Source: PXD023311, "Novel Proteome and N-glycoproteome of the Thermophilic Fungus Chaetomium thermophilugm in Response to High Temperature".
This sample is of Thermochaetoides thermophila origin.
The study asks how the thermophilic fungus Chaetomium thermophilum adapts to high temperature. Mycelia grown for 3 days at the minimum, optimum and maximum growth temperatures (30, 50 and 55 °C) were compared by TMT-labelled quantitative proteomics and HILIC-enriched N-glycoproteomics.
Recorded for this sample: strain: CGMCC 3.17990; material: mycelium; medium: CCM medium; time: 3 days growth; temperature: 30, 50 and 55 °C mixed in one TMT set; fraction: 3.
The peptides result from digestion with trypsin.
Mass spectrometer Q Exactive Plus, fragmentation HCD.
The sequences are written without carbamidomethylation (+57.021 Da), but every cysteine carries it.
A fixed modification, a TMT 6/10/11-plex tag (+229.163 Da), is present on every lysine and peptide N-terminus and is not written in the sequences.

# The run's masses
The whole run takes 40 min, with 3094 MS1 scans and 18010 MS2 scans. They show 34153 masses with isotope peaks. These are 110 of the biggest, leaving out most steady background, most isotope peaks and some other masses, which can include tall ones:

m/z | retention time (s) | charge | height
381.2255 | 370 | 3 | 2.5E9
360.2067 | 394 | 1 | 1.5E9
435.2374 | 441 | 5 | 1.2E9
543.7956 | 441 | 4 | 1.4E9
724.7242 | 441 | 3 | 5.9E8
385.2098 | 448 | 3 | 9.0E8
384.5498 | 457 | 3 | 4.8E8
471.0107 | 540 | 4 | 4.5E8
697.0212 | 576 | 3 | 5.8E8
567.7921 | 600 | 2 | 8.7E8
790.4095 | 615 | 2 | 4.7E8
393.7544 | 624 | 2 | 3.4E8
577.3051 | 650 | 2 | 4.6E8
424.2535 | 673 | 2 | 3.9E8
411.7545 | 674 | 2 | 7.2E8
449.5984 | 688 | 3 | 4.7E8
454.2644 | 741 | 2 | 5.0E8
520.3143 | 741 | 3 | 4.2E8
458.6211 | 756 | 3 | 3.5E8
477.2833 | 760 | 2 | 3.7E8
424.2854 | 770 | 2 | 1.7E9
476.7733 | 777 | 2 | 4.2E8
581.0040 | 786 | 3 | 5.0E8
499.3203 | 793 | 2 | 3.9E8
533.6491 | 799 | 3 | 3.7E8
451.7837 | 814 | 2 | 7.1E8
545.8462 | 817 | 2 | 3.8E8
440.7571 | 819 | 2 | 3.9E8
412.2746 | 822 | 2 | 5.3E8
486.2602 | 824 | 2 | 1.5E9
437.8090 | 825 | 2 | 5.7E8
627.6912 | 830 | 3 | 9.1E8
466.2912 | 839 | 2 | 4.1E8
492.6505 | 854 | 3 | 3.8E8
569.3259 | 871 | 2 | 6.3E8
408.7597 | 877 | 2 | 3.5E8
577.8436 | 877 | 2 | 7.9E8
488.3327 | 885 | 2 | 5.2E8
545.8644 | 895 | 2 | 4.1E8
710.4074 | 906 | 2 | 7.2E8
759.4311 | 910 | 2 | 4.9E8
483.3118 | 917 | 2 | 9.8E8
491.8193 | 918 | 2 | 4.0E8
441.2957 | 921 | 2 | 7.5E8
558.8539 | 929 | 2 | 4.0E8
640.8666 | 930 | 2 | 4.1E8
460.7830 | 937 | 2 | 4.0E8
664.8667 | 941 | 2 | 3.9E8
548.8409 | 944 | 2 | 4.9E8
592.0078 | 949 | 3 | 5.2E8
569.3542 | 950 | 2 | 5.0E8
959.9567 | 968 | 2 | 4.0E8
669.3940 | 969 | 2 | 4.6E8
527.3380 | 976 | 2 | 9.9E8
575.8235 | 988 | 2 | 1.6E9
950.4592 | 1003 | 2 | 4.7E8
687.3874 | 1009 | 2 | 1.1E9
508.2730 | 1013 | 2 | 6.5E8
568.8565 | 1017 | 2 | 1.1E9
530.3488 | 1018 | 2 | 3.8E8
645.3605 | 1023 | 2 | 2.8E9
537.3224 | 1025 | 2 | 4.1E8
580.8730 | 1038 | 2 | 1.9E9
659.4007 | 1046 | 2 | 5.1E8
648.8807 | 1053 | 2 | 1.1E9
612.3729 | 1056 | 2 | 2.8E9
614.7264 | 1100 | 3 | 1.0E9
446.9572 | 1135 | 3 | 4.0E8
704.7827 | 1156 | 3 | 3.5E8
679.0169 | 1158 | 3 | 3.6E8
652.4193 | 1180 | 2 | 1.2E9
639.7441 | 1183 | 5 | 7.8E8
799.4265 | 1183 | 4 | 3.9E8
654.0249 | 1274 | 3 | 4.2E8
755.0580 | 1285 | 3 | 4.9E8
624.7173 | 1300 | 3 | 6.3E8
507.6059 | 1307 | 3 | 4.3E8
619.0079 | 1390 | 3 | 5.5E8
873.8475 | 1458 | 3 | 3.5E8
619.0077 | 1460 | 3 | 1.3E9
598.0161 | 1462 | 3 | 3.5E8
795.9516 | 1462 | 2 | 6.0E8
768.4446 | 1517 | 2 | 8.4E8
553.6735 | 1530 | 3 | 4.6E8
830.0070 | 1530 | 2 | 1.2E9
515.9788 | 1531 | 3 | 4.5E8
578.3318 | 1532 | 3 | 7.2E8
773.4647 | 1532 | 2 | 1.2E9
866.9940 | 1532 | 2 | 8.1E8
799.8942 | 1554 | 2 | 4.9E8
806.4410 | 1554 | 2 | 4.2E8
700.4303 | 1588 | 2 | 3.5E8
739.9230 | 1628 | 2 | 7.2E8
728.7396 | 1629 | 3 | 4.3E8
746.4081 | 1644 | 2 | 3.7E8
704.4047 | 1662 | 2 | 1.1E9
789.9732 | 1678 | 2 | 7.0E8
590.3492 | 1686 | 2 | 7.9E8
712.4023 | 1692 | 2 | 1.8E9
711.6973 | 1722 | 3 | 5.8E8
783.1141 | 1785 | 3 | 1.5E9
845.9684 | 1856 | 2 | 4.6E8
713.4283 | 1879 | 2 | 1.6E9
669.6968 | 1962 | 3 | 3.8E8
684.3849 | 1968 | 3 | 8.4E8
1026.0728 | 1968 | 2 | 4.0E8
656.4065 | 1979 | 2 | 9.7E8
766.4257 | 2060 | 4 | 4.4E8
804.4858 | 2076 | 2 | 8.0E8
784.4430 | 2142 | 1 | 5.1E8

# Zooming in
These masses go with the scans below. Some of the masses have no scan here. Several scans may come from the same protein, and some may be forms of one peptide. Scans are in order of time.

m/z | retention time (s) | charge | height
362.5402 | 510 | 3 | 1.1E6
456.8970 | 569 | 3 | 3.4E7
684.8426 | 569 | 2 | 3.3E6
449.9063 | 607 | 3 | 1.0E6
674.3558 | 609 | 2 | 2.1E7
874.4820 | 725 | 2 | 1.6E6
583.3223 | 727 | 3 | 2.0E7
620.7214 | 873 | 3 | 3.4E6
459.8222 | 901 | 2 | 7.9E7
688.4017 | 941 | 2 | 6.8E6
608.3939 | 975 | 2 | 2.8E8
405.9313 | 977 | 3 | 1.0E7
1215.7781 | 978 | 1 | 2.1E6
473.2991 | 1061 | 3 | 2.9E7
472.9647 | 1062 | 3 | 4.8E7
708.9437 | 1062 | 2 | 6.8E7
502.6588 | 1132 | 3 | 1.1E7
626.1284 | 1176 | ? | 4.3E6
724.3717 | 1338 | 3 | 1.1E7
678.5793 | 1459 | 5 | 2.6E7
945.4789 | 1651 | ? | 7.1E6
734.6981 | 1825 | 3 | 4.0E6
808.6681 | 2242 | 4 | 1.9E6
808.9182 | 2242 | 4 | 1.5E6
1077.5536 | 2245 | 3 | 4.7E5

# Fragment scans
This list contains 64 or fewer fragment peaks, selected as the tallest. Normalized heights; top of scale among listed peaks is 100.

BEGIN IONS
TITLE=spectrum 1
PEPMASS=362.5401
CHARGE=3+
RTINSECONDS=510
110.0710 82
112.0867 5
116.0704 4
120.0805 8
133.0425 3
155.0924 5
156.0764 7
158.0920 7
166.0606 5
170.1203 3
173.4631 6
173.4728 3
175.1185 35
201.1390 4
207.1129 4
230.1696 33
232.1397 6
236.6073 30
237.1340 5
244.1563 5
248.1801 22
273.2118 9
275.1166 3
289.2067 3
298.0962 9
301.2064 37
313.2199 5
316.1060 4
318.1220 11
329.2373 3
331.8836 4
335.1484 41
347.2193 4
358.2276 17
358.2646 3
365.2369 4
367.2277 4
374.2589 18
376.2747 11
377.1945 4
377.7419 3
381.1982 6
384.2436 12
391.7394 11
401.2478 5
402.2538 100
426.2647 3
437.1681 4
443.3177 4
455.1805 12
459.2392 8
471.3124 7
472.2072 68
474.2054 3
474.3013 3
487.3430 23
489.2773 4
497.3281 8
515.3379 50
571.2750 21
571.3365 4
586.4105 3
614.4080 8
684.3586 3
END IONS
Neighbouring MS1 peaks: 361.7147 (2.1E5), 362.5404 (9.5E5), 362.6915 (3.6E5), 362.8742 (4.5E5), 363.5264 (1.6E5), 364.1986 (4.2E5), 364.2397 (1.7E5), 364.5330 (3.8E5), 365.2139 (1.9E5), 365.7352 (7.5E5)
Candidate: ATLVHCR (0.99)
Protein: Uncharacterized protein (CTHT_0002010, G0RZ79, Chaetomium thermophilum)
Peak annotations:
- 402.2538: b(2)
- 110.0710: imm H
- 472.2072: y(3)
- 515.3379: b(3)
- 335.1484: y(2)
- 301.2064: b(1)
- 175.1185: y(1)
- 230.1696: intact tag
- 236.6073: y(3)(2+)
- 487.3430: a(3)
- 571.2750: y(4)
- 374.2589: a(2)
- 455.1805: y(3)-17
- 384.2436: b(2)-18
- 318.1220: y(2)-17
- 273.2118: a(1)
- 298.0962: int(HC)
- 614.4080: b(4)
- 497.3281: b(3)-18
- 158.0920: y(1)-17
- 237.1340: int(VH)
- 112.0867: imm R-17
- 367.2277: b(5)-18(2+)
- 133.0425: imm C(cam)
- 684.3586: y(5)
- 586.4105: a(4)

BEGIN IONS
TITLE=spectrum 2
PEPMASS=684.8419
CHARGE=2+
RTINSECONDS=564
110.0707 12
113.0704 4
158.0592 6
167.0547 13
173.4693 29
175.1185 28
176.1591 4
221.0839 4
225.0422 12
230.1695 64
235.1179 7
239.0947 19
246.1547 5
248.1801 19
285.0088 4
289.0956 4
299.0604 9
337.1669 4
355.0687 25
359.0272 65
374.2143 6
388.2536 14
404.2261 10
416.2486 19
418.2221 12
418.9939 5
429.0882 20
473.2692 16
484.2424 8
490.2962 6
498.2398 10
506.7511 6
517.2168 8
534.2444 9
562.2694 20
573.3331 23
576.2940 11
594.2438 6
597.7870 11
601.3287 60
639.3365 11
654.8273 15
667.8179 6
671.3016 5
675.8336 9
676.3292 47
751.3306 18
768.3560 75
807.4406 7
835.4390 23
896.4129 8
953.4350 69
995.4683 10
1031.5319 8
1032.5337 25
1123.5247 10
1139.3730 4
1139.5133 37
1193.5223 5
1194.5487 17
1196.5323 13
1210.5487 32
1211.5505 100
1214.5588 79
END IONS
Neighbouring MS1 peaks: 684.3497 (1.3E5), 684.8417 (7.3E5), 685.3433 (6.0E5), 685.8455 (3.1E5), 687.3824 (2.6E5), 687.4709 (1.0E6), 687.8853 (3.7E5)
Candidate: WGQPHCQAR (0.99)
Protein: Dipeptidyl peptidase 3 (CTHT_0009590, G0S0D1, Chaetomium thermophilum)
Peak annotations:
- 768.3560: y(6)
- 953.4350: y(8)
- 230.1695: intact tag
- 601.3287: b(3)
- 676.3292: parent-17(2+)
- 175.1185: y(1)
- 573.3331: a(3)
- 835.4390: b(5)
- 562.2694: b(7)(2+)
- 416.2486: b(1)
- 751.3306: y(6)-17
- 473.2692: b(2)
- 388.2536: a(1)
- 418.2221: b(5)(2+)
- 110.0707: imm H
- 597.7870: b(8)(2+)
- 995.4683: b(6)
- 498.2398: b(6)(2+)
- 1123.5247: b(7)
- 675.8336: parent-18(2+)
- 534.2444: y(4)
- 896.4129: y(7)
- 517.2168: y(4)-17
- 235.1179: int(PH)
- 807.4406: a(5)
- 594.2438: int(PHCQA)
- 374.2143: y(3)
- 246.1547: y(2)
- 671.3016: y(5)
- 289.0956: int(CQ)

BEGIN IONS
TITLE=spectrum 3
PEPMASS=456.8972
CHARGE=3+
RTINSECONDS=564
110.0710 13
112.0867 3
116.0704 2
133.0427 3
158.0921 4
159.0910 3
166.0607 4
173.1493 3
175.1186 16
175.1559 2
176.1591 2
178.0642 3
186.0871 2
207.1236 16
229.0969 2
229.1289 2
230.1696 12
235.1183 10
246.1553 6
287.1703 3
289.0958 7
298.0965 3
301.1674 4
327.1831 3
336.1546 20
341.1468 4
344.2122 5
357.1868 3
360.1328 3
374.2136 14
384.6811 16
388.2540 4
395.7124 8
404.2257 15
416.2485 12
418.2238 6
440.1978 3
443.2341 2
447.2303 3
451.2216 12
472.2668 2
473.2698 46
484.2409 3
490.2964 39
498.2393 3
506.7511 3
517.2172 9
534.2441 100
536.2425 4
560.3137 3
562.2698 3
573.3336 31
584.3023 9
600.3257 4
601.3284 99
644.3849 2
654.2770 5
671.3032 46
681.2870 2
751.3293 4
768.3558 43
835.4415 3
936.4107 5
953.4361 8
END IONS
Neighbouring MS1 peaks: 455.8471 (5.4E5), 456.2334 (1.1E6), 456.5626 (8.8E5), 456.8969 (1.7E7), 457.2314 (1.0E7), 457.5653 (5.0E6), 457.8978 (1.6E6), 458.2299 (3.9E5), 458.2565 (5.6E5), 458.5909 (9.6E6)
The same neutral mass as scan 2, in a different charge state and at about the same time. The peaks in common include scan 2's b(7)(2+), y(1), y(2), y(3), y(4), y(5), y(6) and y(8).
Candidate: WGQPHCQAR (0.99)
Protein: Dipeptidyl peptidase 3 (CTHT_0009590, G0S0D1, Chaetomium thermophilum)
Peak annotations:
- 534.2441: y(4)
- 601.3284: b(3)
- 473.2698: b(2)
- 671.3032: y(5)
- 768.3558: y(6)
- 573.3336: a(3)
- 336.1546: y(5)(2+)
- 207.1236: int(PH-28)
- 175.1186: y(1)
- 384.6811: y(6)(2+)
- 374.2136: y(3)
- 110.0710: imm H
- 416.2485: b(1)
- 451.2216: parent-17(3+)
- 230.1696: intact tag
- 235.1183: int(PH)
- 584.3023: b(3)-17
- 517.2172: y(4)-17
- 953.4361: y(8)
- 289.0958: int(CQ)
- 418.2238: b(5)(2+)
- 246.1553: y(2)
- 936.4107: y(8)-17
- 654.2770: y(5)-17
- 388.2540: a(1)
- 158.0921: y(1)-17
- 751.3293: y(6)-17
- 498.2393: b(6)(2+)
- 360.1328: int(CQA)
- 298.0965: int(HC)
- 562.2698: b(7)(2+)
- 357.1868: y(3)-17
- 133.0427: imm C(cam)
- 159.0910: imm W
- 440.1978: y(7)-17(2+)
- 835.4415: b(5)
- 112.0867: imm R-17
- 229.1289: y(2)-17
- 186.0871: int(GQ)

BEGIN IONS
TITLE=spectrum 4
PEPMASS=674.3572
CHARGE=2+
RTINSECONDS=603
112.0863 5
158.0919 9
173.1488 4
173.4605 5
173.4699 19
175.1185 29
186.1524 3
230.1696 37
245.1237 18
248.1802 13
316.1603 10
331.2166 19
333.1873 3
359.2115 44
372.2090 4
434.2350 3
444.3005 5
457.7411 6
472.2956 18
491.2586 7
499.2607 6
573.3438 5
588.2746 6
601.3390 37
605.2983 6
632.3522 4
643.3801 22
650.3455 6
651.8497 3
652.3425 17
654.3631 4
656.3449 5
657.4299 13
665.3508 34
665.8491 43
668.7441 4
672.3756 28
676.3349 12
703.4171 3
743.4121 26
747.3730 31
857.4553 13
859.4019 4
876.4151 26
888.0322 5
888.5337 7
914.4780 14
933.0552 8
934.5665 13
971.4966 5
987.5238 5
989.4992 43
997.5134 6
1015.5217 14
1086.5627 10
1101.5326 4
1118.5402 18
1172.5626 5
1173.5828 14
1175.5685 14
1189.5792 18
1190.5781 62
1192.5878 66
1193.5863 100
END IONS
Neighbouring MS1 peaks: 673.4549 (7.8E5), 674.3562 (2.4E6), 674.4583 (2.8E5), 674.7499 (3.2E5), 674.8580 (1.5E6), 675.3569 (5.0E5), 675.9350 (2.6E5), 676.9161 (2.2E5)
Candidate: ELEAANGTASR (0.99)
Protein: Dipeptidyl peptidase 3 (CTHT_0009590, G0S0D1, Chaetomium thermophilum)
Peak annotations:
- 359.2115: b(1)
- 665.8491: parent-18(2+) 13C
- 989.4992: y(10)
- 601.3390: b(3)
- 230.1696: intact tag
- 665.3508: parent-18(2+)
- 747.3730: y(8)
- 175.1185: y(1)
- 672.3756: b(4)
- 876.4151: y(9)
- 743.4121: b(5)
- 331.2166: a(1)
- 245.1237: y(2)-17
- 472.2956: b(2)
- 914.4780: b(7)
- 1173.5828: b(10)
- 1015.5217: b(8)
- 857.4553: b(6)
- 676.3349: y(7)
- 316.1603: y(3)-17
- 1086.5627: b(9)
- 158.0919: y(1)-17
- 491.2586: y(5)
- 588.2746: y(6)-17
- 997.5134: b(8)-18
- 605.2983: y(6)
- 444.3005: a(2)
- 112.0863: imm R-17
- 987.5238: a(8)
- 573.3438: a(3)
- 971.4966: y(10)-18
- 654.3631: b(4)-18
- 333.1873: y(3)
- 434.2350: y(4)

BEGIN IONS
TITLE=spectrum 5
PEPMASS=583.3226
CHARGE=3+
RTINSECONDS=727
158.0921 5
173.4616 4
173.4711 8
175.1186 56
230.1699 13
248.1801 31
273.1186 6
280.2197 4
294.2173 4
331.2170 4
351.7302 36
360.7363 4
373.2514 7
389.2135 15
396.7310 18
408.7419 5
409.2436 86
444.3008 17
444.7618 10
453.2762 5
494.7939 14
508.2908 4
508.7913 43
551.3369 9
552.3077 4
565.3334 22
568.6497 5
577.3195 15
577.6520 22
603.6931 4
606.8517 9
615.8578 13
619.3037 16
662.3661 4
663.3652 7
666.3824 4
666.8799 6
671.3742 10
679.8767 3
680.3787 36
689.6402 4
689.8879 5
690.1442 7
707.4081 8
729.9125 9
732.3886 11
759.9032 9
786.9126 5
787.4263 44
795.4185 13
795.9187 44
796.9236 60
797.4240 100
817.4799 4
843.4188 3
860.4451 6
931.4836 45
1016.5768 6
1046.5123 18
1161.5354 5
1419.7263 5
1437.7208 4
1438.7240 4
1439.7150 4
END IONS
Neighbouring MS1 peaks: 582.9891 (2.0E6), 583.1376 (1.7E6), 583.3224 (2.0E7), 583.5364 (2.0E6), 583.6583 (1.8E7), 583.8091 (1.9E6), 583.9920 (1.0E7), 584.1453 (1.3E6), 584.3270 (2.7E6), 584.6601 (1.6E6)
Candidate: KDDAQITEVDR (0.99)
Protein: Phosphatidylserine decarboxylase proenzyme 2 (PSD2, G0SDP0, Chaetomium thermophilum)
Peak annotations:
- 409.2436: b(3)(2+)
- 175.1186: y(1)
- 931.4836: y(8)
- 787.4263: b(10)(2+)
- 508.7913: b(5)(2+)
- 680.3787: b(8)(2+)
- 351.7302: b(2)(2+)
- 577.6520: parent-17(3+)
- 565.3334: b(6)(2+)
- 1046.5123: y(9)
- 619.3037: y(5)
- 389.2135: y(3)
- 577.3195: parent-18(3+)
- 230.1699: intact tag
- 615.8578: b(7)(2+)
- 732.3886: y(6)
- 671.3742: b(8)-18(2+)
- 444.7618: b(4)(2+)
- 729.9125: b(9)(2+)
- 606.8517: b(7)-18(2+)
- 860.4451: y(7)
- 273.1186: y(2)-17
- 1016.5768: b(5)
- 1161.5354: y(10)
- 158.0921: y(1)-17
- 817.4799: b(3)
- 294.2173: b(1)(2+)
- 843.4188: y(7)-17

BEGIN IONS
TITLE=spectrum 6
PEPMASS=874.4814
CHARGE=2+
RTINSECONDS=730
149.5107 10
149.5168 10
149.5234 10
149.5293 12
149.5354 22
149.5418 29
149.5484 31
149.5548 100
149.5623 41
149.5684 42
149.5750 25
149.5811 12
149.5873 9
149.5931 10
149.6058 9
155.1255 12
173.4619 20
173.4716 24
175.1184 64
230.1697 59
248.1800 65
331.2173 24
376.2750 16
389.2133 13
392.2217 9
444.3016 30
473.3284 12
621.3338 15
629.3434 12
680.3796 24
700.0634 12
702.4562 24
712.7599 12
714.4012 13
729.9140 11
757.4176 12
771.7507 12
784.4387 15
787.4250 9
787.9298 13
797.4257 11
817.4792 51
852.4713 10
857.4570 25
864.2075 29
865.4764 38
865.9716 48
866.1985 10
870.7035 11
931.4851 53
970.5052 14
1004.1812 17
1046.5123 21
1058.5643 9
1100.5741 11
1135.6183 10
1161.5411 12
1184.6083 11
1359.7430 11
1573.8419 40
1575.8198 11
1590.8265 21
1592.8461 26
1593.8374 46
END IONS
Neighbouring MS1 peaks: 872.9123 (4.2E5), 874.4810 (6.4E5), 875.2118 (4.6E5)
The same neutral mass as scan 5, in a different charge state and at about the same time. Shared peaks include scan 5's b(8)(2+), b(9)(2+), b(10)(2+), y(1), y(3), y(8), y(9) and y(10).
Candidate: KDDAQITEVDR (0.99)
Protein: Phosphatidylserine decarboxylase proenzyme 2 (PSD2, G0SDP0, Chaetomium thermophilum)
Peak annotations:
- 175.1184: y(1)
- 230.1697: intact tag
- 931.4851: y(8)
- 817.4792: b(3)
- 865.9716: parent-17(2+)
- 1573.8419: b(10)
- 865.4764: parent-18(2+)
- 680.3796: b(8)(2+)
- 702.4562: b(2)
- 1046.5123: y(9)
- 787.9298: b(10)(2+) 13C
- 389.2133: y(3)
- 1161.5411: y(10)
- 729.9140: b(9)(2+)
- 1359.7430: b(8)
- 787.4250: b(10)(2+)

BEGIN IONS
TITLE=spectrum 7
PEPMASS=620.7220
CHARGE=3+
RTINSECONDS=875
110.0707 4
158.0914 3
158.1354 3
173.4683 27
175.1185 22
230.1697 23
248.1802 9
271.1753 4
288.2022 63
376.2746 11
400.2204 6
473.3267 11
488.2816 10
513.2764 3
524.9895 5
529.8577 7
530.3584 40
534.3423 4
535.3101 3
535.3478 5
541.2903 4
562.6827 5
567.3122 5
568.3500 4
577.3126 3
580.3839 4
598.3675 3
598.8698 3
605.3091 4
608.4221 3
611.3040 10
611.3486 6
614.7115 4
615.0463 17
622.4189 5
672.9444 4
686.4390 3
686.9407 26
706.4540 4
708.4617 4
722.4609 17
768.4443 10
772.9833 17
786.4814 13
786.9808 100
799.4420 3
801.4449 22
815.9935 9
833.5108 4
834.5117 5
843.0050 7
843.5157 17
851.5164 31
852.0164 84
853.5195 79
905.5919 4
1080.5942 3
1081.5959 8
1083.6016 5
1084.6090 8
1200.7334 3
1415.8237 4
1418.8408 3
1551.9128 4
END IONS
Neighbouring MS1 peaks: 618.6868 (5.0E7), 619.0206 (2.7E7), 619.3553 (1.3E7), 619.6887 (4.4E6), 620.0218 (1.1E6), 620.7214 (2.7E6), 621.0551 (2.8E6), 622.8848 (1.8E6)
Candidate: KKDALEAEIR (0.99)
Protein: Probable 26S proteasome regulatory subunit p27 (CTHT_0053980, G0SBL2, Chaetomium thermophilum)
Peak annotations:
- 786.9808: b(8)(2+)
- 288.2022: y(2)
- 530.3584: b(3)(2+)
- 686.9407: b(6)(2+)
- 230.1697: intact tag
- 175.1185: y(1)
- 801.4449: y(7)
- 722.4609: b(7)(2+)
- 615.0463: parent-17(3+)
- 843.5157: b(9)(2+)
- 488.2816: y(4)
- 400.2204: y(3)-17
- 834.5117: b(9)-18(2+)
- 622.4189: b(5)(2+)
- 271.1753: y(2)-17
- 614.7115: parent-18(3+)
- 158.0914: y(1)-17

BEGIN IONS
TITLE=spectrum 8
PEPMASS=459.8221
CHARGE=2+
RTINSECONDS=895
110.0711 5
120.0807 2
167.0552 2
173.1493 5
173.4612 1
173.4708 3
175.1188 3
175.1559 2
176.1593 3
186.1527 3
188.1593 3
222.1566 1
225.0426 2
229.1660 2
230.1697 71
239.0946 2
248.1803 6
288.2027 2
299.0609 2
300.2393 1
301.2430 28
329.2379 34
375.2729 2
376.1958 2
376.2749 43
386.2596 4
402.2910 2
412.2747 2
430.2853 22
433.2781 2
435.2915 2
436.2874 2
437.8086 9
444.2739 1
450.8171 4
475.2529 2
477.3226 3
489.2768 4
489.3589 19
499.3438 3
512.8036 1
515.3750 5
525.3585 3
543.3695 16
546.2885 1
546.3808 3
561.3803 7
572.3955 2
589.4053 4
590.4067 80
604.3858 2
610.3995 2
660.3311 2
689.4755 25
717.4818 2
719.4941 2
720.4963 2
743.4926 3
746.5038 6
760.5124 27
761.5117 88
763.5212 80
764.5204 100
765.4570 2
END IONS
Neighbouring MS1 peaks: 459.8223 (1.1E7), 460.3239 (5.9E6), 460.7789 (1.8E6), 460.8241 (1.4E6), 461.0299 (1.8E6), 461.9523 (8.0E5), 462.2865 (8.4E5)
Candidate: no confident match

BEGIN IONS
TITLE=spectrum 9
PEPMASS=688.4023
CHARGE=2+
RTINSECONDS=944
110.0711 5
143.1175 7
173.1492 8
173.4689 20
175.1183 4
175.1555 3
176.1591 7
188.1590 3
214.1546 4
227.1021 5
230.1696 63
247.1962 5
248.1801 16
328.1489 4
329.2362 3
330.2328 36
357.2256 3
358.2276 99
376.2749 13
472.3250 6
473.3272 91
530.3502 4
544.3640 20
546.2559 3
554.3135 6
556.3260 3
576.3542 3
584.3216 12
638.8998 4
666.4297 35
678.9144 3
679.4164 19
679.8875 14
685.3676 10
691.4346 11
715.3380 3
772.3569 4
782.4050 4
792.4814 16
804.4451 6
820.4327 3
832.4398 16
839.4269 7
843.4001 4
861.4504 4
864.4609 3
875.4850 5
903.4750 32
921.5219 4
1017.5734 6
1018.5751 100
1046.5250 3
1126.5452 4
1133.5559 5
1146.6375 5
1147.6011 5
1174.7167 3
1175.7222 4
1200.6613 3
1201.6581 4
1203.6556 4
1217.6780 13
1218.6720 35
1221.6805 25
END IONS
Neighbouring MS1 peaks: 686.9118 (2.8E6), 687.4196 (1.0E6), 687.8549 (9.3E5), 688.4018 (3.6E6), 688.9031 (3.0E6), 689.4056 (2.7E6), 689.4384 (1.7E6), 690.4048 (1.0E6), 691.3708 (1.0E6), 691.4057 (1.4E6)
Candidate: QPETFAPK (0.99)
Protein: Ubiquitin thioesterase OTU (CTHT_0048930, G0SB53, Chaetomium thermophilum)
Peak annotations:
- 1018.5751: y(7)
- 358.2276: b(1)
- 473.3272: y(2)
- 230.1696: intact tag
- 330.2328: a(1)
- 903.4750: b(6)
- 544.3640: y(3)
- 792.4814: y(5)
- 832.4398: b(5)
- 679.8875: parent-17(2+)
- 376.2749: y(1)
- 584.3216: b(3)
- 691.4346: y(4)
- 685.3676: b(4)
- 804.4451: a(5)
- 227.1021: int(PE)
- 875.4850: a(6)
- 328.1489: int(PET)
- 921.5219: y(6)
- 546.2559: int(PETFA)
- 556.3260: a(3)

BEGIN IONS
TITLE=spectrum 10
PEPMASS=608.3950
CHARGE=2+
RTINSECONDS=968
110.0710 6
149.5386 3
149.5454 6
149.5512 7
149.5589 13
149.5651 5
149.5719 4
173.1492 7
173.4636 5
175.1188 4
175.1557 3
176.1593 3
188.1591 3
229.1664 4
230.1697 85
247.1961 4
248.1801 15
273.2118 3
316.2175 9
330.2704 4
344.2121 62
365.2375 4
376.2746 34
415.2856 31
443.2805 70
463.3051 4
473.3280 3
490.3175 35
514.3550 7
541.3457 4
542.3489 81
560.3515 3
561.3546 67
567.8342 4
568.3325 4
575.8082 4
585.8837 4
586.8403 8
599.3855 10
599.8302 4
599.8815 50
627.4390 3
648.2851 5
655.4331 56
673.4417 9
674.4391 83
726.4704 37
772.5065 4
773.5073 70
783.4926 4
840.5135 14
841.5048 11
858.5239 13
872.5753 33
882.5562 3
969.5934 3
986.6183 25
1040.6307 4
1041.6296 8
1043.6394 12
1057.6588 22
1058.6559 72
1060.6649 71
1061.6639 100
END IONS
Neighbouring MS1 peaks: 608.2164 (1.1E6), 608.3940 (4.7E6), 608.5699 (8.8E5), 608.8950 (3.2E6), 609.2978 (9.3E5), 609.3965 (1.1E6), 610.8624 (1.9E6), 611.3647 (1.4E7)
Candidate: NVVLANK (0.99)
Protein: Dipeptidyl peptidase 3 (CTHT_0009590, G0S0D1, Chaetomium thermophilum)
Peak annotations:
- 230.1697: intact tag
- 674.4391: y(4)
- 542.3489: b(3)
- 443.2805: b(2)
- 773.5073: y(5)
- 561.3546: y(3)
- 344.2121: b(1)
- 655.4331: b(4)
- 599.8815: parent-17(2+)
- 726.4704: b(5)
- 490.3175: y(2)
- 376.2746: y(1)
- 872.5753: y(6)
- 415.2856: a(2)
- 840.5135: b(6)
- 599.3855: parent-18(2+)
- 316.2175: a(1)
- 514.3550: a(3)
- 627.4390: a(4)

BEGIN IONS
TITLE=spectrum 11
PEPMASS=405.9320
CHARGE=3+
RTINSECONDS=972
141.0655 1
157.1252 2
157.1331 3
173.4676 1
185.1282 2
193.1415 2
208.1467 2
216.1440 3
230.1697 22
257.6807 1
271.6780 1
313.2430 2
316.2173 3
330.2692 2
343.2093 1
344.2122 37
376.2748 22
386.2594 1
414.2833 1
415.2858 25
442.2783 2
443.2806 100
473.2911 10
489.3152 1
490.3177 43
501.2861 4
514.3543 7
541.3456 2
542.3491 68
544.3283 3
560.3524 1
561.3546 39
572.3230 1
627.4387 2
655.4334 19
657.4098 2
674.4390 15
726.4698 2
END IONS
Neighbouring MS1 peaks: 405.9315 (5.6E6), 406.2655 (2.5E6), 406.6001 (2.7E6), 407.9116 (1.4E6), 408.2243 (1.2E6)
Same neutral mass as scan 10, at another charge and at about the same time. Shared peaks include scan 10's b(2), b(3), b(4), b(5), y(1), y(2), y(3) and y(4).
Candidate: NVVLANK (0.99)
Protein: Dipeptidyl peptidase 3 (CTHT_0009590, G0S0D1, Chaetomium thermophilum)
Peak annotations:
- 443.2806: b(2)
- 542.3491: b(3)
- 490.3177: y(2)
- 561.3546: y(3)
- 344.2122: b(1)
- 415.2858: a(2)
- 230.1697: intact tag
- 376.2748: y(1)
- 655.4334: b(4)
- 674.4390: y(4)
- 473.2911: y(2)-17
- 514.3543: a(3)
- 544.3283: y(3)-17
- 316.2173: a(1)
- 157.1331: int(LA-28)
- 657.4098: y(4)-17
- 726.4698: b(5)
- 627.4387: a(4)
- 185.1282: int(LA)

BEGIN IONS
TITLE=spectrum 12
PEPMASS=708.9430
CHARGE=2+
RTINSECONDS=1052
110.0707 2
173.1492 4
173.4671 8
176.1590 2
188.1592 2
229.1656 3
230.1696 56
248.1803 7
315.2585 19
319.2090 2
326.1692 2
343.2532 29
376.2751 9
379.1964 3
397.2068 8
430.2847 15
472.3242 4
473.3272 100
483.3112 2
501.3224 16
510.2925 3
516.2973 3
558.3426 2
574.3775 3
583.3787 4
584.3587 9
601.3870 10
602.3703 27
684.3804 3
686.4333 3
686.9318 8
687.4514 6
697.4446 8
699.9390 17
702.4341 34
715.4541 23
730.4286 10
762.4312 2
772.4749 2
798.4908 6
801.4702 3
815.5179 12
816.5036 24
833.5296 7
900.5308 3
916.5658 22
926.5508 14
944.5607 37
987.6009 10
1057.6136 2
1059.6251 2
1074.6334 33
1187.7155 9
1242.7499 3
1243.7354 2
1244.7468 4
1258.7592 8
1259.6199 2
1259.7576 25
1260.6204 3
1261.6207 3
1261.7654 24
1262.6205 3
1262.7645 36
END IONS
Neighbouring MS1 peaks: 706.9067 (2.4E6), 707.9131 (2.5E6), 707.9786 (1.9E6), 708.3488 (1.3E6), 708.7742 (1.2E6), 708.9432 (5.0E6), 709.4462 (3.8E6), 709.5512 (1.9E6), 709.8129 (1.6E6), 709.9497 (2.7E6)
Candidate: ISATITQPK (0.99)
Protein: dihydroxy-acid dehydratase (CTHT_0068400, G0SH22, Chaetomium thermophilum)
Peak annotations:
- 473.3272: y(2)
- 230.1696: intact tag
- 944.5607: b(7)
- 702.4341: y(4)
- 1074.6334: y(8)
- 343.2532: b(1)
- 602.3703: b(4)
- 816.5036: b(6)
- 715.4541: b(5)
- 916.5658: y(6)
- 315.2585: a(1)
- 699.9390: parent-18(2+)
- 501.3224: b(3)
- 430.2847: b(2)
- 926.5508: b(7)-18
- 815.5179: y(5)
- 601.3870: y(3)
- 987.6009: y(7)
- 584.3587: b(4)-18
- 376.2751: y(1)
- 697.4446: b(5)-18
- 798.4908: b(6)-18
- 583.3787: y(3)-18
- 574.3775: a(4)
- 1057.6136: y(8)-17
- 483.3112: b(3)-18

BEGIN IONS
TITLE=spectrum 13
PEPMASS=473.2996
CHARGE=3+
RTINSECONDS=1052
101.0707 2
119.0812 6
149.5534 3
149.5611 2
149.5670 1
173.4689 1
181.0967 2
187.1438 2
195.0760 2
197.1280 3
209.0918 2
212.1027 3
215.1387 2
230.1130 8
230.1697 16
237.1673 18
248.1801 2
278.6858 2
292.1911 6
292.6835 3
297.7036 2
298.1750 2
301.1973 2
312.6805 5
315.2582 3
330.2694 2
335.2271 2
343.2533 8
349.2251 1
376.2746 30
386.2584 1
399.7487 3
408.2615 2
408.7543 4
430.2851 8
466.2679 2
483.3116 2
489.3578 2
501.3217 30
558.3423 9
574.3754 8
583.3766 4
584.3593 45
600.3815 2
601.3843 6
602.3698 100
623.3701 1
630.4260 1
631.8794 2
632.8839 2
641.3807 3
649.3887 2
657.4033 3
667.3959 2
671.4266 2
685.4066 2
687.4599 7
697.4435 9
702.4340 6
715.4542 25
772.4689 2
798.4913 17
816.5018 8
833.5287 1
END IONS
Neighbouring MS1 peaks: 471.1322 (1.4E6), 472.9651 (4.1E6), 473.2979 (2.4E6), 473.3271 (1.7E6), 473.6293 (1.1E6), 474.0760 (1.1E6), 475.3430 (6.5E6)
Candidate: ISATITQPK at M+1 (0.99)
Protein: dihydroxy-acid dehydratase (CTHT_0068400, G0SH22, Chaetomium thermophilum)
Peak annotations:
- 602.3698: b(4)
- 584.3593: b(4)-18
- 501.3217: b(3)
- 376.2746: y(1)
- 715.4542: b(5)
- 237.1673: y(2)(2+)
- 798.4913: b(6)-18
- 230.1697: intact tag
- 697.4435: b(5)-18
- 230.1130: int(TQ)
- 430.2851: b(2)
- 816.5018: b(6)
- 574.3754: a(4)
- 343.2533: b(1)
- 687.4599: a(5)
- 601.3843: y(3)
- 702.4340: y(4)
- 583.3766: y(3)-18
- 315.2582: a(1)
- 212.1027: int(TQ-18)
- 399.7487: y(5)-17(2+)
- 292.6835: y(3)-17(2+)
- 197.1280: int(TI-18)
- 187.1438: int(TI-28)
- 408.2615: y(5)(2+)
- 483.3116: b(3)-18
- 215.1387: int(TI)
- 685.4066: y(4)-17
- 101.0707: imm Q
- 301.1973: y(3)(2+)

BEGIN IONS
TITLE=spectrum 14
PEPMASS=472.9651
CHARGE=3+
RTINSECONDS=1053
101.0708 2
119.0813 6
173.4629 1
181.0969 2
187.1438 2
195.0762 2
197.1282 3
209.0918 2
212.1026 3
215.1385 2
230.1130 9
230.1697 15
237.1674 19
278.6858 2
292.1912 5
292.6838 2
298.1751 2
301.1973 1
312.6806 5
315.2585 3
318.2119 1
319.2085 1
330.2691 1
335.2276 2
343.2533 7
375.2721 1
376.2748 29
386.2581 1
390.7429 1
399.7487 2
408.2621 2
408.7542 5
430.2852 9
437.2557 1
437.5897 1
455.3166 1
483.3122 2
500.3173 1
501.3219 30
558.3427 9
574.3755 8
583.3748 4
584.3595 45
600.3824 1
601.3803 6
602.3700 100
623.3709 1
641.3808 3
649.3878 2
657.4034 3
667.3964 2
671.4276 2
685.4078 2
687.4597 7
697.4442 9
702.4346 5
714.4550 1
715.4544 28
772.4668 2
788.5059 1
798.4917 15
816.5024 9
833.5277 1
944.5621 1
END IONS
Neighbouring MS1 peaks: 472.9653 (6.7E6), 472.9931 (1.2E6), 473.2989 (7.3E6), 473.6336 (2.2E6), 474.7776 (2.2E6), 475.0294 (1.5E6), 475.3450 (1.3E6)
Same neutral mass as scan 12, at another charge and at about the same time. Shared peaks include scan 12's b(3), b(4), b(5), b(6), b(7), y(1), y(3) and y(4).
Candidate: ISATITQPK (0.99)
Protein: dihydroxy-acid dehydratase (CTHT_0068400, G0SH22, Chaetomium thermophilum)
Peak annotations:
- 602.3700: b(4)
- 584.3595: b(4)-18
- 501.3219: b(3)
- 376.2748: y(1)
- 715.4544: b(5)
- 237.1674: y(2)(2+)
- 798.4917: b(6)-18
- 230.1697: intact tag
- 230.1130: int(TQ)
- 697.4442: b(5)-18
- 816.5024: b(6)
- 430.2852: b(2)
- 574.3755: a(4)
- 343.2533: b(1)
- 687.4597: a(5)
- 601.3803: y(3)
- 702.4346: y(4)
- 583.3748: y(3)-18
- 315.2585: a(1)
- 197.1282: int(TI-18)
- 212.1026: int(TQ-18)
- 399.7487: y(5)-17(2+)
- 408.2621: y(5)(2+)
- 292.6838: y(3)-17(2+)
- 101.0708: imm Q
- 187.1438: int(TI-28)
- 483.3122: b(3)-18
- 685.4078: y(4)-17
- 215.1385: int(TI)
- 301.1973: y(3)(2+)
- 788.5059: a(6)
- 944.5621: b(7)
- 455.3166: y(2)-18

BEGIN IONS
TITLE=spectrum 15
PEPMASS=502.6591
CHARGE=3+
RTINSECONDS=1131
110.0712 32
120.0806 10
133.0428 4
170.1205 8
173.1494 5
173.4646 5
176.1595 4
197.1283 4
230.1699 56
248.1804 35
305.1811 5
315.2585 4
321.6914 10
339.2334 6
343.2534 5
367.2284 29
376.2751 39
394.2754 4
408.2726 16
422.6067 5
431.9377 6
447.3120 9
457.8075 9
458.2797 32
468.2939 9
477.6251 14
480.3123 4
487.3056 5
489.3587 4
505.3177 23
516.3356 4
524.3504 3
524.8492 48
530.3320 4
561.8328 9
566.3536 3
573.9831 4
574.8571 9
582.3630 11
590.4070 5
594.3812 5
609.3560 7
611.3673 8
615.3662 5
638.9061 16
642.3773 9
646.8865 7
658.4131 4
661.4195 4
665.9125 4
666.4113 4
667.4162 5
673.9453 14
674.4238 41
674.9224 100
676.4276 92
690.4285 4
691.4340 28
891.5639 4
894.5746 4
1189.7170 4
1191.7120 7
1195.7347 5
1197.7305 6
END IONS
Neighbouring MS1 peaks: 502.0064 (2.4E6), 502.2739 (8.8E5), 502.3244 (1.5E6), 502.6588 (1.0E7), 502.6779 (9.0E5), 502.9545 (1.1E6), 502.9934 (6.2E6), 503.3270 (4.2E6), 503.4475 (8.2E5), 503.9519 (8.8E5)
Candidate: LDKPFAK (0.99)
Protein: Probable 26S proteasome regulatory subunit p27 (CTHT_0053980, G0SBL2, Chaetomium thermophilum)
Peak annotations:
- 230.1699: intact tag
- 524.8492: y(5)(2+)
- 376.2751: y(1)
- 458.2797: b(2)
- 691.4340: y(4)
- 408.2726: b(3)(2+)
- 582.3630: y(6)(2+)
- 120.0806: imm F
- 447.3120: y(2)
- 343.2534: b(1)
- 594.3812: y(3)
- 516.3356: y(5)-17(2+)
- 530.3320: b(5)(2+)
- 315.2585: a(1)
- 894.5746: b(4)-18

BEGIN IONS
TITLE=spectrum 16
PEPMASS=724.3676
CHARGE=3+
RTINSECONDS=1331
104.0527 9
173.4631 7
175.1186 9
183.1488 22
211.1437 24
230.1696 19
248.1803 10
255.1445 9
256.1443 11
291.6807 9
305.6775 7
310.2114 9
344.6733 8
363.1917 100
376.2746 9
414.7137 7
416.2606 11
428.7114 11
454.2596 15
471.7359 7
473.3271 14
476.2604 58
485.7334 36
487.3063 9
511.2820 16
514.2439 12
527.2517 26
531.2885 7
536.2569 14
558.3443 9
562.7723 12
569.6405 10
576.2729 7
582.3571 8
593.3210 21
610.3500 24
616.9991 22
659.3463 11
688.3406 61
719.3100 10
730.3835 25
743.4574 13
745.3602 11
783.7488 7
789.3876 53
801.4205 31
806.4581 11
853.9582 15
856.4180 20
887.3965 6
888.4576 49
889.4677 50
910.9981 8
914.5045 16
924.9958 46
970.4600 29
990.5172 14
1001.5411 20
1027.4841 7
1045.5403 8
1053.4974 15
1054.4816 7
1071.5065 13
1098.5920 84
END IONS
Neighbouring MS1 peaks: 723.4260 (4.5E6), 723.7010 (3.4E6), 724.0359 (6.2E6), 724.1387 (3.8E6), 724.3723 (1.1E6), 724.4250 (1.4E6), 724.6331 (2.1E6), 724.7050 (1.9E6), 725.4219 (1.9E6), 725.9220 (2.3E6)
Candidate: SHGVDMNTPLVTPDGFPR at M+2 (0.99)
Protein: Probable 26S proteasome regulatory subunit p27 (CTHT_0053980, G0SBL2, Chaetomium thermophilum)
Peak annotations:
- 363.1917: b(5)(2+)
- 1098.5920: y(10)
- 688.3406: y(6)
- 476.2604: y(4)
- 789.3876: y(7)
- 889.4677: y(8) 13C
- 888.4576: y(8)
- 485.7334: b(7)(2+)
- 970.4600: b(7)
- 527.2517: b(8)-18(2+)
- 610.3500: b(4)
- 211.1437: int(PL)
- 183.1488: int(PL-28)
- 1001.5411: y(9)
- 856.4180: b(6)
- 230.1696: intact tag
- 511.2820: b(3)
- 1053.4974: b(8)-18
- 454.2596: b(2)
- 536.2569: b(8)(2+)
- 1071.5065: b(8)
- 256.1443: b(3)(2+)
- 428.7114: b(6)(2+)
- 104.0527: imm M
- 255.1445: y(2)-17
- 310.2114: int(PLV)
- 175.1186: y(1)
- 344.6733: y(6)(2+)
- 582.3571: a(4)
- 576.2729: b(9)-17(2+)
- 305.6775: b(4)(2+)
- 1054.4816: b(8)-17

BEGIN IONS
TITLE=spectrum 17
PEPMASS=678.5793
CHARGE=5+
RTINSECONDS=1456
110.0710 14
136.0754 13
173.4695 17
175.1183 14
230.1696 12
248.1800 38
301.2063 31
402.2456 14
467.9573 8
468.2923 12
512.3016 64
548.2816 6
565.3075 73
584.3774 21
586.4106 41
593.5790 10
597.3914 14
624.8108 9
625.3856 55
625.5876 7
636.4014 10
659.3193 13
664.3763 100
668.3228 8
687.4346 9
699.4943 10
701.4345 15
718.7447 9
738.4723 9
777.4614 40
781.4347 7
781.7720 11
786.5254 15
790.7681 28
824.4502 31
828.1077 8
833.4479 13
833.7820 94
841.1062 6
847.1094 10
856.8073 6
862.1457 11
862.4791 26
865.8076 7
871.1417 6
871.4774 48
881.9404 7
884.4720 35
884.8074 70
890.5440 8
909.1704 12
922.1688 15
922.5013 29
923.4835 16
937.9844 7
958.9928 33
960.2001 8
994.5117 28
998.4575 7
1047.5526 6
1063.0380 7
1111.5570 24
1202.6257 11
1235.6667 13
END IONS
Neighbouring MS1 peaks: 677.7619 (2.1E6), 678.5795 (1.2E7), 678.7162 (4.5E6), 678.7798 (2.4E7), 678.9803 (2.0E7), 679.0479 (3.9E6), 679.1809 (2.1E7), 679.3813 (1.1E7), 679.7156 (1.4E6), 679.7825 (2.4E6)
Candidate: no peptide assigned

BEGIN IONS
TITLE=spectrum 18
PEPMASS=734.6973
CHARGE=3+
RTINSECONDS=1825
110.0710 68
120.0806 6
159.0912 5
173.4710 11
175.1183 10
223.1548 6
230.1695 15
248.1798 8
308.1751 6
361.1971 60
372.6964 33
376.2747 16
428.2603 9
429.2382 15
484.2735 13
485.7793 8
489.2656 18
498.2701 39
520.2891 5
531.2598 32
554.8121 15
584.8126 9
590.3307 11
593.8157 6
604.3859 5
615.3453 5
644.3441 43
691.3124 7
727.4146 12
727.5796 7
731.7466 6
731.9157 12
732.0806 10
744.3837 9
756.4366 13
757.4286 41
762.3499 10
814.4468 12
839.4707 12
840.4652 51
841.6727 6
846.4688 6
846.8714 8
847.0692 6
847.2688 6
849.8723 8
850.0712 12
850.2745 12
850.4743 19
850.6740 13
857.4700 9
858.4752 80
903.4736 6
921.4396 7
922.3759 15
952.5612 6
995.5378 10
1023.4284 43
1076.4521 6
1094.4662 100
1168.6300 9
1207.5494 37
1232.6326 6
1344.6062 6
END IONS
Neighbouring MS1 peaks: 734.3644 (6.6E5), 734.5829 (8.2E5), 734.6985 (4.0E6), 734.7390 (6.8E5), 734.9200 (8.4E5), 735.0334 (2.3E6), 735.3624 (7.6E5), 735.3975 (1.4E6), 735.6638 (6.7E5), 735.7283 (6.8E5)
Candidate: DADIITHIATCASQDWR (0.99)
Protein: Phosphatidylserine decarboxylase proenzyme 2 (PSD2, G0SDP0, Chaetomium thermophilum)
Peak annotations:
- 1094.4662: y(9)
- 858.4752: b(6)
- 110.0710: imm H
- 361.1971: y(2)
- 840.4652: b(6)-18
- 1023.4284: y(8)
- 644.3441: b(4)
- 757.4286: b(5)
- 498.2701: b(7)(2+)
- 1207.5494: y(10)
- 531.2598: b(3)
- 489.2656: b(7)-18(2+)
- 230.1695: intact tag
- 922.3759: y(7)
- 554.8121: b(8)(2+)
- 590.3307: b(9)(2+)
- 762.3499: y(6)
- 175.1183: y(1)
- 995.5378: b(7)
- 691.3124: y(5)
- 921.4396: b(15)(2+)
- 1344.6062: y(11)
- 1076.4521: y(9)-18
- 159.0912: imm W

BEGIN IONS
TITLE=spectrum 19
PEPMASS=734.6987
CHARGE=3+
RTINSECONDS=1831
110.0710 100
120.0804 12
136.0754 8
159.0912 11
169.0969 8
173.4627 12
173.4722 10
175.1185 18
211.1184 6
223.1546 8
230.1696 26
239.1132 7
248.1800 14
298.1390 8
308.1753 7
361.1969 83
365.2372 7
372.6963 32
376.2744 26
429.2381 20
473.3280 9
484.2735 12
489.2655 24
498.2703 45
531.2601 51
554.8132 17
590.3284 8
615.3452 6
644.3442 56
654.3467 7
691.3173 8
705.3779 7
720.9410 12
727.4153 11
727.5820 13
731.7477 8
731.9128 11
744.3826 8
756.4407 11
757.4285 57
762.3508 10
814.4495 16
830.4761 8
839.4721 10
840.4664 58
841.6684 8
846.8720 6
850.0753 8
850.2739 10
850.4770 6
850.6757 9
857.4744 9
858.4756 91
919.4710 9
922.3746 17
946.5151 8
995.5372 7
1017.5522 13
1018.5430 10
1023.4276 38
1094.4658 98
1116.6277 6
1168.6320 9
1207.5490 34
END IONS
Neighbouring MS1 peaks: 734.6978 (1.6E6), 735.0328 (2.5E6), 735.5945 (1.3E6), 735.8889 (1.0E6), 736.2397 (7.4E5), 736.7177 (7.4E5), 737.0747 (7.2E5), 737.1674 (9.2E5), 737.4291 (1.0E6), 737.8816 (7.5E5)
The same precursor as scan 18 and at about the same time. The peaks in common include scan 18's y(1), y(2), y(5), y(6), y(7), y(8), y(9) and y(10).
Candidate: DADIITHIATCASQDWR (0.99)
Protein: Phosphatidylserine decarboxylase proenzyme 2 (PSD2, G0SDP0, Chaetomium thermophilum)
Peak annotations:
- 110.0710: imm H
- 1094.4658: y(9)
- 858.4756: b(6)
- 361.1969: y(2)
- 840.4664: b(6)-18
- 757.4285: b(5)
- 644.3442: b(4)
- 531.2601: b(3)
- 498.2703: b(7)(2+)
- 1023.4276: y(8)
- 1207.5490: y(10)
- 230.1696: intact tag
- 489.2655: b(7)-18(2+)
- 175.1185: y(1)
- 554.8132: b(8)(2+)
- 922.3746: y(7)
- 159.0912: imm W
- 762.3508: y(6)
- 691.3173: y(5)
- 590.3284: b(9)(2+)
- 830.4761: a(6)
- 239.1132: int(TH)
- 995.5372: b(7)
- 211.1184: int(TH-28)

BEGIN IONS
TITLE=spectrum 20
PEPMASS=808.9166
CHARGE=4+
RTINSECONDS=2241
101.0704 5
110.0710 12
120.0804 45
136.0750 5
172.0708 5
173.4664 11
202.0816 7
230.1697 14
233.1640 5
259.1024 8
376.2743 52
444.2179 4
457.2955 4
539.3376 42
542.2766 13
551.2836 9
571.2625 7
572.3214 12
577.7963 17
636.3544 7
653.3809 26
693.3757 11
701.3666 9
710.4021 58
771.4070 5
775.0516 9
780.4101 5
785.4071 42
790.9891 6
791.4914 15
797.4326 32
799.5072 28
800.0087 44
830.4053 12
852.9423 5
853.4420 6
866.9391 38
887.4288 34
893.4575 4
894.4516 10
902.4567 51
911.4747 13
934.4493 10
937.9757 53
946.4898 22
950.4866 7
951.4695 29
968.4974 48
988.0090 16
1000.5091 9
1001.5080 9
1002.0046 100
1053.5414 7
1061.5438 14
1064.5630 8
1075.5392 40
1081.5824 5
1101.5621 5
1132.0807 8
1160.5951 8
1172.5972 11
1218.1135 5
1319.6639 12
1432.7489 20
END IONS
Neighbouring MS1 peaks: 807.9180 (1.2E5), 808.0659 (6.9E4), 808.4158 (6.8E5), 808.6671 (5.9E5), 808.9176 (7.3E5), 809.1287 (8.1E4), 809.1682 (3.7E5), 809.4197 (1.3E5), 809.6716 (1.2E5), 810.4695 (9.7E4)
Candidate: AGVDEEGLTAFLHYAAQFLGNSGNYK at M+2 (0.99)
Protein: Dipeptidyl peptidase 3 (CTHT_0009590, G0S0D1, Chaetomium thermophilum)
Peak annotations:
- 1002.0046: b(17)(2+)
- 710.4021: y(4)
- 937.9757: b(16)(2+)
- 376.2743: y(1)
- 902.4567: b(15)(2+)
- 968.4974: y(7)
- 120.0804: imm F
- 539.3376: y(2)
- 785.4071: b(13)(2+)
- 1075.5392: b(18)(2+)
- 866.9391: b(14)(2+)
- 887.4288: b(7)
- 797.4326: y(5)
- 951.4695: y(7)-17
- 653.3809: y(3)
- 1432.7489: b(12)
- 230.1697: intact tag
- 911.4747: y(6)
- 1319.6639: b(11)
- 572.3214: b(4)
- 830.4053: b(6)
- 110.0710: imm H
- 693.3757: y(4)-17
- 1172.5972: b(10)
- 894.4516: y(6)-17
- 1001.5080: b(8) 13C
- 701.3666: b(5)
- 1000.5091: b(8)
- 259.1024: int(GNS)
- 1064.5630: y(8)-17
- 1132.0807: b(19)(2+)
- 1160.5951: b(20)(2+)
- 950.4866: y(7)-18
- 202.0816: int(NS)
- 636.3544: y(3)-17
- 1081.5824: y(8)
- 101.0704: imm Q
- 780.4101: y(5)-17
- 1101.5621: b(9)
- 172.0708: int(GN)
- 136.0750: imm Y
- 893.4575: y(6)-18
- 457.2955: b(3)

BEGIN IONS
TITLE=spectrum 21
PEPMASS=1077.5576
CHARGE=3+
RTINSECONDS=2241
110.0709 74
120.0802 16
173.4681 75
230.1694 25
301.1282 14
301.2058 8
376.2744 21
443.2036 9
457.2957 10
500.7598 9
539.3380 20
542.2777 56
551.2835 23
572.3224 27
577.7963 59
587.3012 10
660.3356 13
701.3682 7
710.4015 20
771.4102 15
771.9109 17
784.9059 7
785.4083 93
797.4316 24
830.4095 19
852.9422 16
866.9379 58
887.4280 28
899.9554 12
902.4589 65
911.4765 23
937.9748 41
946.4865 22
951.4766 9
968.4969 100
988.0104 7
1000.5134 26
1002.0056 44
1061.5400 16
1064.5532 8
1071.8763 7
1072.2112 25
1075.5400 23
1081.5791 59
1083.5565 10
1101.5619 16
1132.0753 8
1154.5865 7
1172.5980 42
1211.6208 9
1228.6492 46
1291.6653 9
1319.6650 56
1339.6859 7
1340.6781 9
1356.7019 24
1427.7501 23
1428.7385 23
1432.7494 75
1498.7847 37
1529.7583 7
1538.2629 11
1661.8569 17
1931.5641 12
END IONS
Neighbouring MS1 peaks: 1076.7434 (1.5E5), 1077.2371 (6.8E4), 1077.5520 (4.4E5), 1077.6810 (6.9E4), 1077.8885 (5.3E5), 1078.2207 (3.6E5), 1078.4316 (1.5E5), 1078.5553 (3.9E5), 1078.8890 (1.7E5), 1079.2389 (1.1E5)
Candidate: AGVDEEGLTAFLHYAAQFLGNSGNYK (0.99)
Protein: Dipeptidyl peptidase 3 (CTHT_0009590, G0S0D1, Chaetomium thermophilum)
Peak annotations:
- 968.4969: y(7)
- 785.4083: b(13)(2+)
- 1432.7494: b(12)
- 110.0709: imm H
- 902.4589: b(15)(2+)
- 1081.5791: y(8)
- 866.9379: b(14)(2+)
- 1319.6650: b(11)
- 1228.6492: y(9)
- 1002.0056: b(17)(2+)
- 1172.5980: b(10)
- 937.9748: b(16)(2+)
- 1498.7847: y(12)
- 887.4280: b(7)
- 572.3224: b(4)
- 1000.5134: b(8)
- 1072.2112: parent-17(3+) 13C
- 230.1694: intact tag
- 1356.7019: y(10)
- 797.4316: y(5)
- 1075.5400: b(18)(2+)
- 911.4765: y(6)
- 1427.7501: y(11)
- 376.2744: y(1)
- 539.3380: y(2)
- 710.4015: y(4)
- 830.4095: b(6)
- 1661.8569: y(13)
- 120.0802: imm F
- 1101.5619: b(9)
- 301.1282: int(HY)
- 899.9554: y(14)(2+)
- 1083.5565: b(9)-18
- 457.2957: b(3)
- 1340.6781: y(10)-17 13C
- 1291.6653: a(11)
- 1211.6208: y(9)-17
- 951.4766: y(7)-17
- 443.2036: int(HYAA)
- 301.2058: b(1)
- 1132.0753: b(19)(2+)
- 1064.5532: y(8)-17
- 1339.6859: y(10)-17
- 1154.5865: b(10)-18
- 701.3682: b(5)
- 1071.8763: parent-17(3+)

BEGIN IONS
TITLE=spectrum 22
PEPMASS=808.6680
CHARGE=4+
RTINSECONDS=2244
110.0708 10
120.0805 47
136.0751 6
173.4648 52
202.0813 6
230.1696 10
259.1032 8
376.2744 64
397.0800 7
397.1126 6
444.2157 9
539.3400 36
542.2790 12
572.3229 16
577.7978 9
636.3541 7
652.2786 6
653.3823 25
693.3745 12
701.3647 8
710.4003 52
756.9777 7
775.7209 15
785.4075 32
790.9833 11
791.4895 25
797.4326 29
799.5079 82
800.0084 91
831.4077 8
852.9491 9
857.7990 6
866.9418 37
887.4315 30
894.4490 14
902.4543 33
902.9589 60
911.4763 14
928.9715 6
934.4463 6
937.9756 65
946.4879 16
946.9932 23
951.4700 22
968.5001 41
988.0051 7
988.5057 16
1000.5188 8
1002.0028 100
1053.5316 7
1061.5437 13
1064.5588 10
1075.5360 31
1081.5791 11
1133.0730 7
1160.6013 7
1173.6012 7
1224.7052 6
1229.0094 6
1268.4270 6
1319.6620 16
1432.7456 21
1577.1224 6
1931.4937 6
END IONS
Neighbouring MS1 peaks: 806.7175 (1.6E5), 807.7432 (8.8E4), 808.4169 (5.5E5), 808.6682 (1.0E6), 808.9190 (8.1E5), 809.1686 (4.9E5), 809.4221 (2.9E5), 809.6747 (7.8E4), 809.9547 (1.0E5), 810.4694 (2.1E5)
Candidate: AGVDEEGLTAFLHYAAQFLGNSGNYK at M+1 (0.99)
Protein: Dipeptidyl peptidase 3 (CTHT_0009590, G0S0D1, Chaetomium thermophilum)
Peak annotations:
- 1002.0028: b(17)(2+)
- 937.9756: b(16)(2+)
- 376.2744: y(1)
- 902.9589: b(15)(2+) 13C
- 710.4003: y(4)
- 120.0805: imm F
- 968.5001: y(7)
- 866.9418: b(14)(2+)
- 539.3400: y(2)
- 902.4543: b(15)(2+)
- 785.4075: b(13)(2+)
- 1075.5360: b(18)(2+)
- 887.4315: b(7)
- 797.4326: y(5)
- 653.3823: y(3)
- 951.4700: y(7)-17
- 1432.7456: b(12)
- 1319.6620: b(11)
- 572.3229: b(4)
- 911.4763: y(6)
- 894.4490: y(6)-17
- 693.3745: y(4)-17
- 1081.5791: y(8)
- 110.0708: imm H
- 230.1696: intact tag
- 1064.5588: y(8)-17
- 259.1032: int(GNS)
- 1000.5188: b(8)
- 701.3647: b(5)
- 636.3541: y(3)-17
- 1160.6013: b(20)(2+)
- 136.0751: imm Y
- 202.0813: int(NS)
- 928.9715: b(16)-18(2+)

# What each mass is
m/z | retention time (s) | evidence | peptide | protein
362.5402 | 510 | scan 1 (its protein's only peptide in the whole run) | ATLVHCR | Uncharacterized protein (G0RZ79) (rests on one peptide)
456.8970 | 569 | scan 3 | WGQPHCQAR | Dipeptidyl peptidase 3 (G0S0D1)
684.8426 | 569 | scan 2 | WGQPHCQAR | Dipeptidyl peptidase 3 (G0S0D1)
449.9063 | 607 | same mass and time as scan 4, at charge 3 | ELEAANGTASR | Dipeptidyl peptidase 3 (G0S0D1)
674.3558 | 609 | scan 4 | ELEAANGTASR | Dipeptidyl peptidase 3 (G0S0D1)
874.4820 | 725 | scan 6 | KDDAQITEVDR | PSD2
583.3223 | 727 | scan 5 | KDDAQITEVDR | PSD2
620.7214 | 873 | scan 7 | KKDALEAEIR | Probable 26S proteasome regulatory subunit p27 (G0SBL2)
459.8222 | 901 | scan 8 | not assigned | -
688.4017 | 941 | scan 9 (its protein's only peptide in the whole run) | QPETFAPK | Ubiquitin thioesterase OTU (G0SB53) (rests on one peptide)
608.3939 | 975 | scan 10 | NVVLANK | Dipeptidyl peptidase 3 (G0S0D1)
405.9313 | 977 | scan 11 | NVVLANK | Dipeptidyl peptidase 3 (G0S0D1)
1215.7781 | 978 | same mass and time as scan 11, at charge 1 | NVVLANK | Dipeptidyl peptidase 3 (G0S0D1)
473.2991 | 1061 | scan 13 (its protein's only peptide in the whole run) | ISATITQPK at M+1 | dihydroxy-acid dehydratase (G0SH22) (rests on one peptide)
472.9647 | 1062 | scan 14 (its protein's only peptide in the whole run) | ISATITQPK | dihydroxy-acid dehydratase (G0SH22) (rests on one peptide)
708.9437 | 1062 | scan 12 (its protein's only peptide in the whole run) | ISATITQPK | dihydroxy-acid dehydratase (G0SH22) (rests on one peptide)
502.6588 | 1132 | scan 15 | LDKPFAK | Probable 26S proteasome regulatory subunit p27 (G0SBL2)
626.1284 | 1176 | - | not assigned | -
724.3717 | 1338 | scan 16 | SHGVDMNTPLVTPDGFPR at M+2 | Probable 26S proteasome regulatory subunit p27 (G0SBL2)
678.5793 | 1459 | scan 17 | not assigned | -
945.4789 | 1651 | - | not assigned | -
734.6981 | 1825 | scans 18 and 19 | DADIITHIATCASQDWR | PSD2
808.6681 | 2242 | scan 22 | AGVDEEGLTAFLHYAAQFLGNSGNYK at M+1 | Dipeptidyl peptidase 3 (G0S0D1)
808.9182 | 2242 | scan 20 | AGVDEEGLTAFLHYAAQFLGNSGNYK at M+2 | Dipeptidyl peptidase 3 (G0S0D1)
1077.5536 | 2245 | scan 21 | AGVDEEGLTAFLHYAAQFLGNSGNYK | Dipeptidyl peptidase 3 (G0S0D1)

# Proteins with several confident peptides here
- Scans 2, 3, 4, 10, 11, 20, 21 and 22: 4 peptides of Dipeptidyl peptidase 3 (CTHT_0009590, G0S0D1, Chaetomium thermophilum). These scans cover residues 84-109, 568-576, 660-666 and 706-716 of its 717 residues.
- Scans 5, 6, 18 and 19: 2 peptides of Phosphatidylserine decarboxylase proenzyme 2 (PSD2, G0SDP0, Chaetomium thermophilum). These scans cover residues 694-710 and 1065-1075 of its 1113 residues.
- Scans 7, 15 and 16: 3 peptides of Probable 26S proteasome regulatory subunit p27 (CTHT_0053980, G0SBL2, Chaetomium thermophilum). These scans cover residues 36-45, 53-70 and 145-151 of its 240 residues.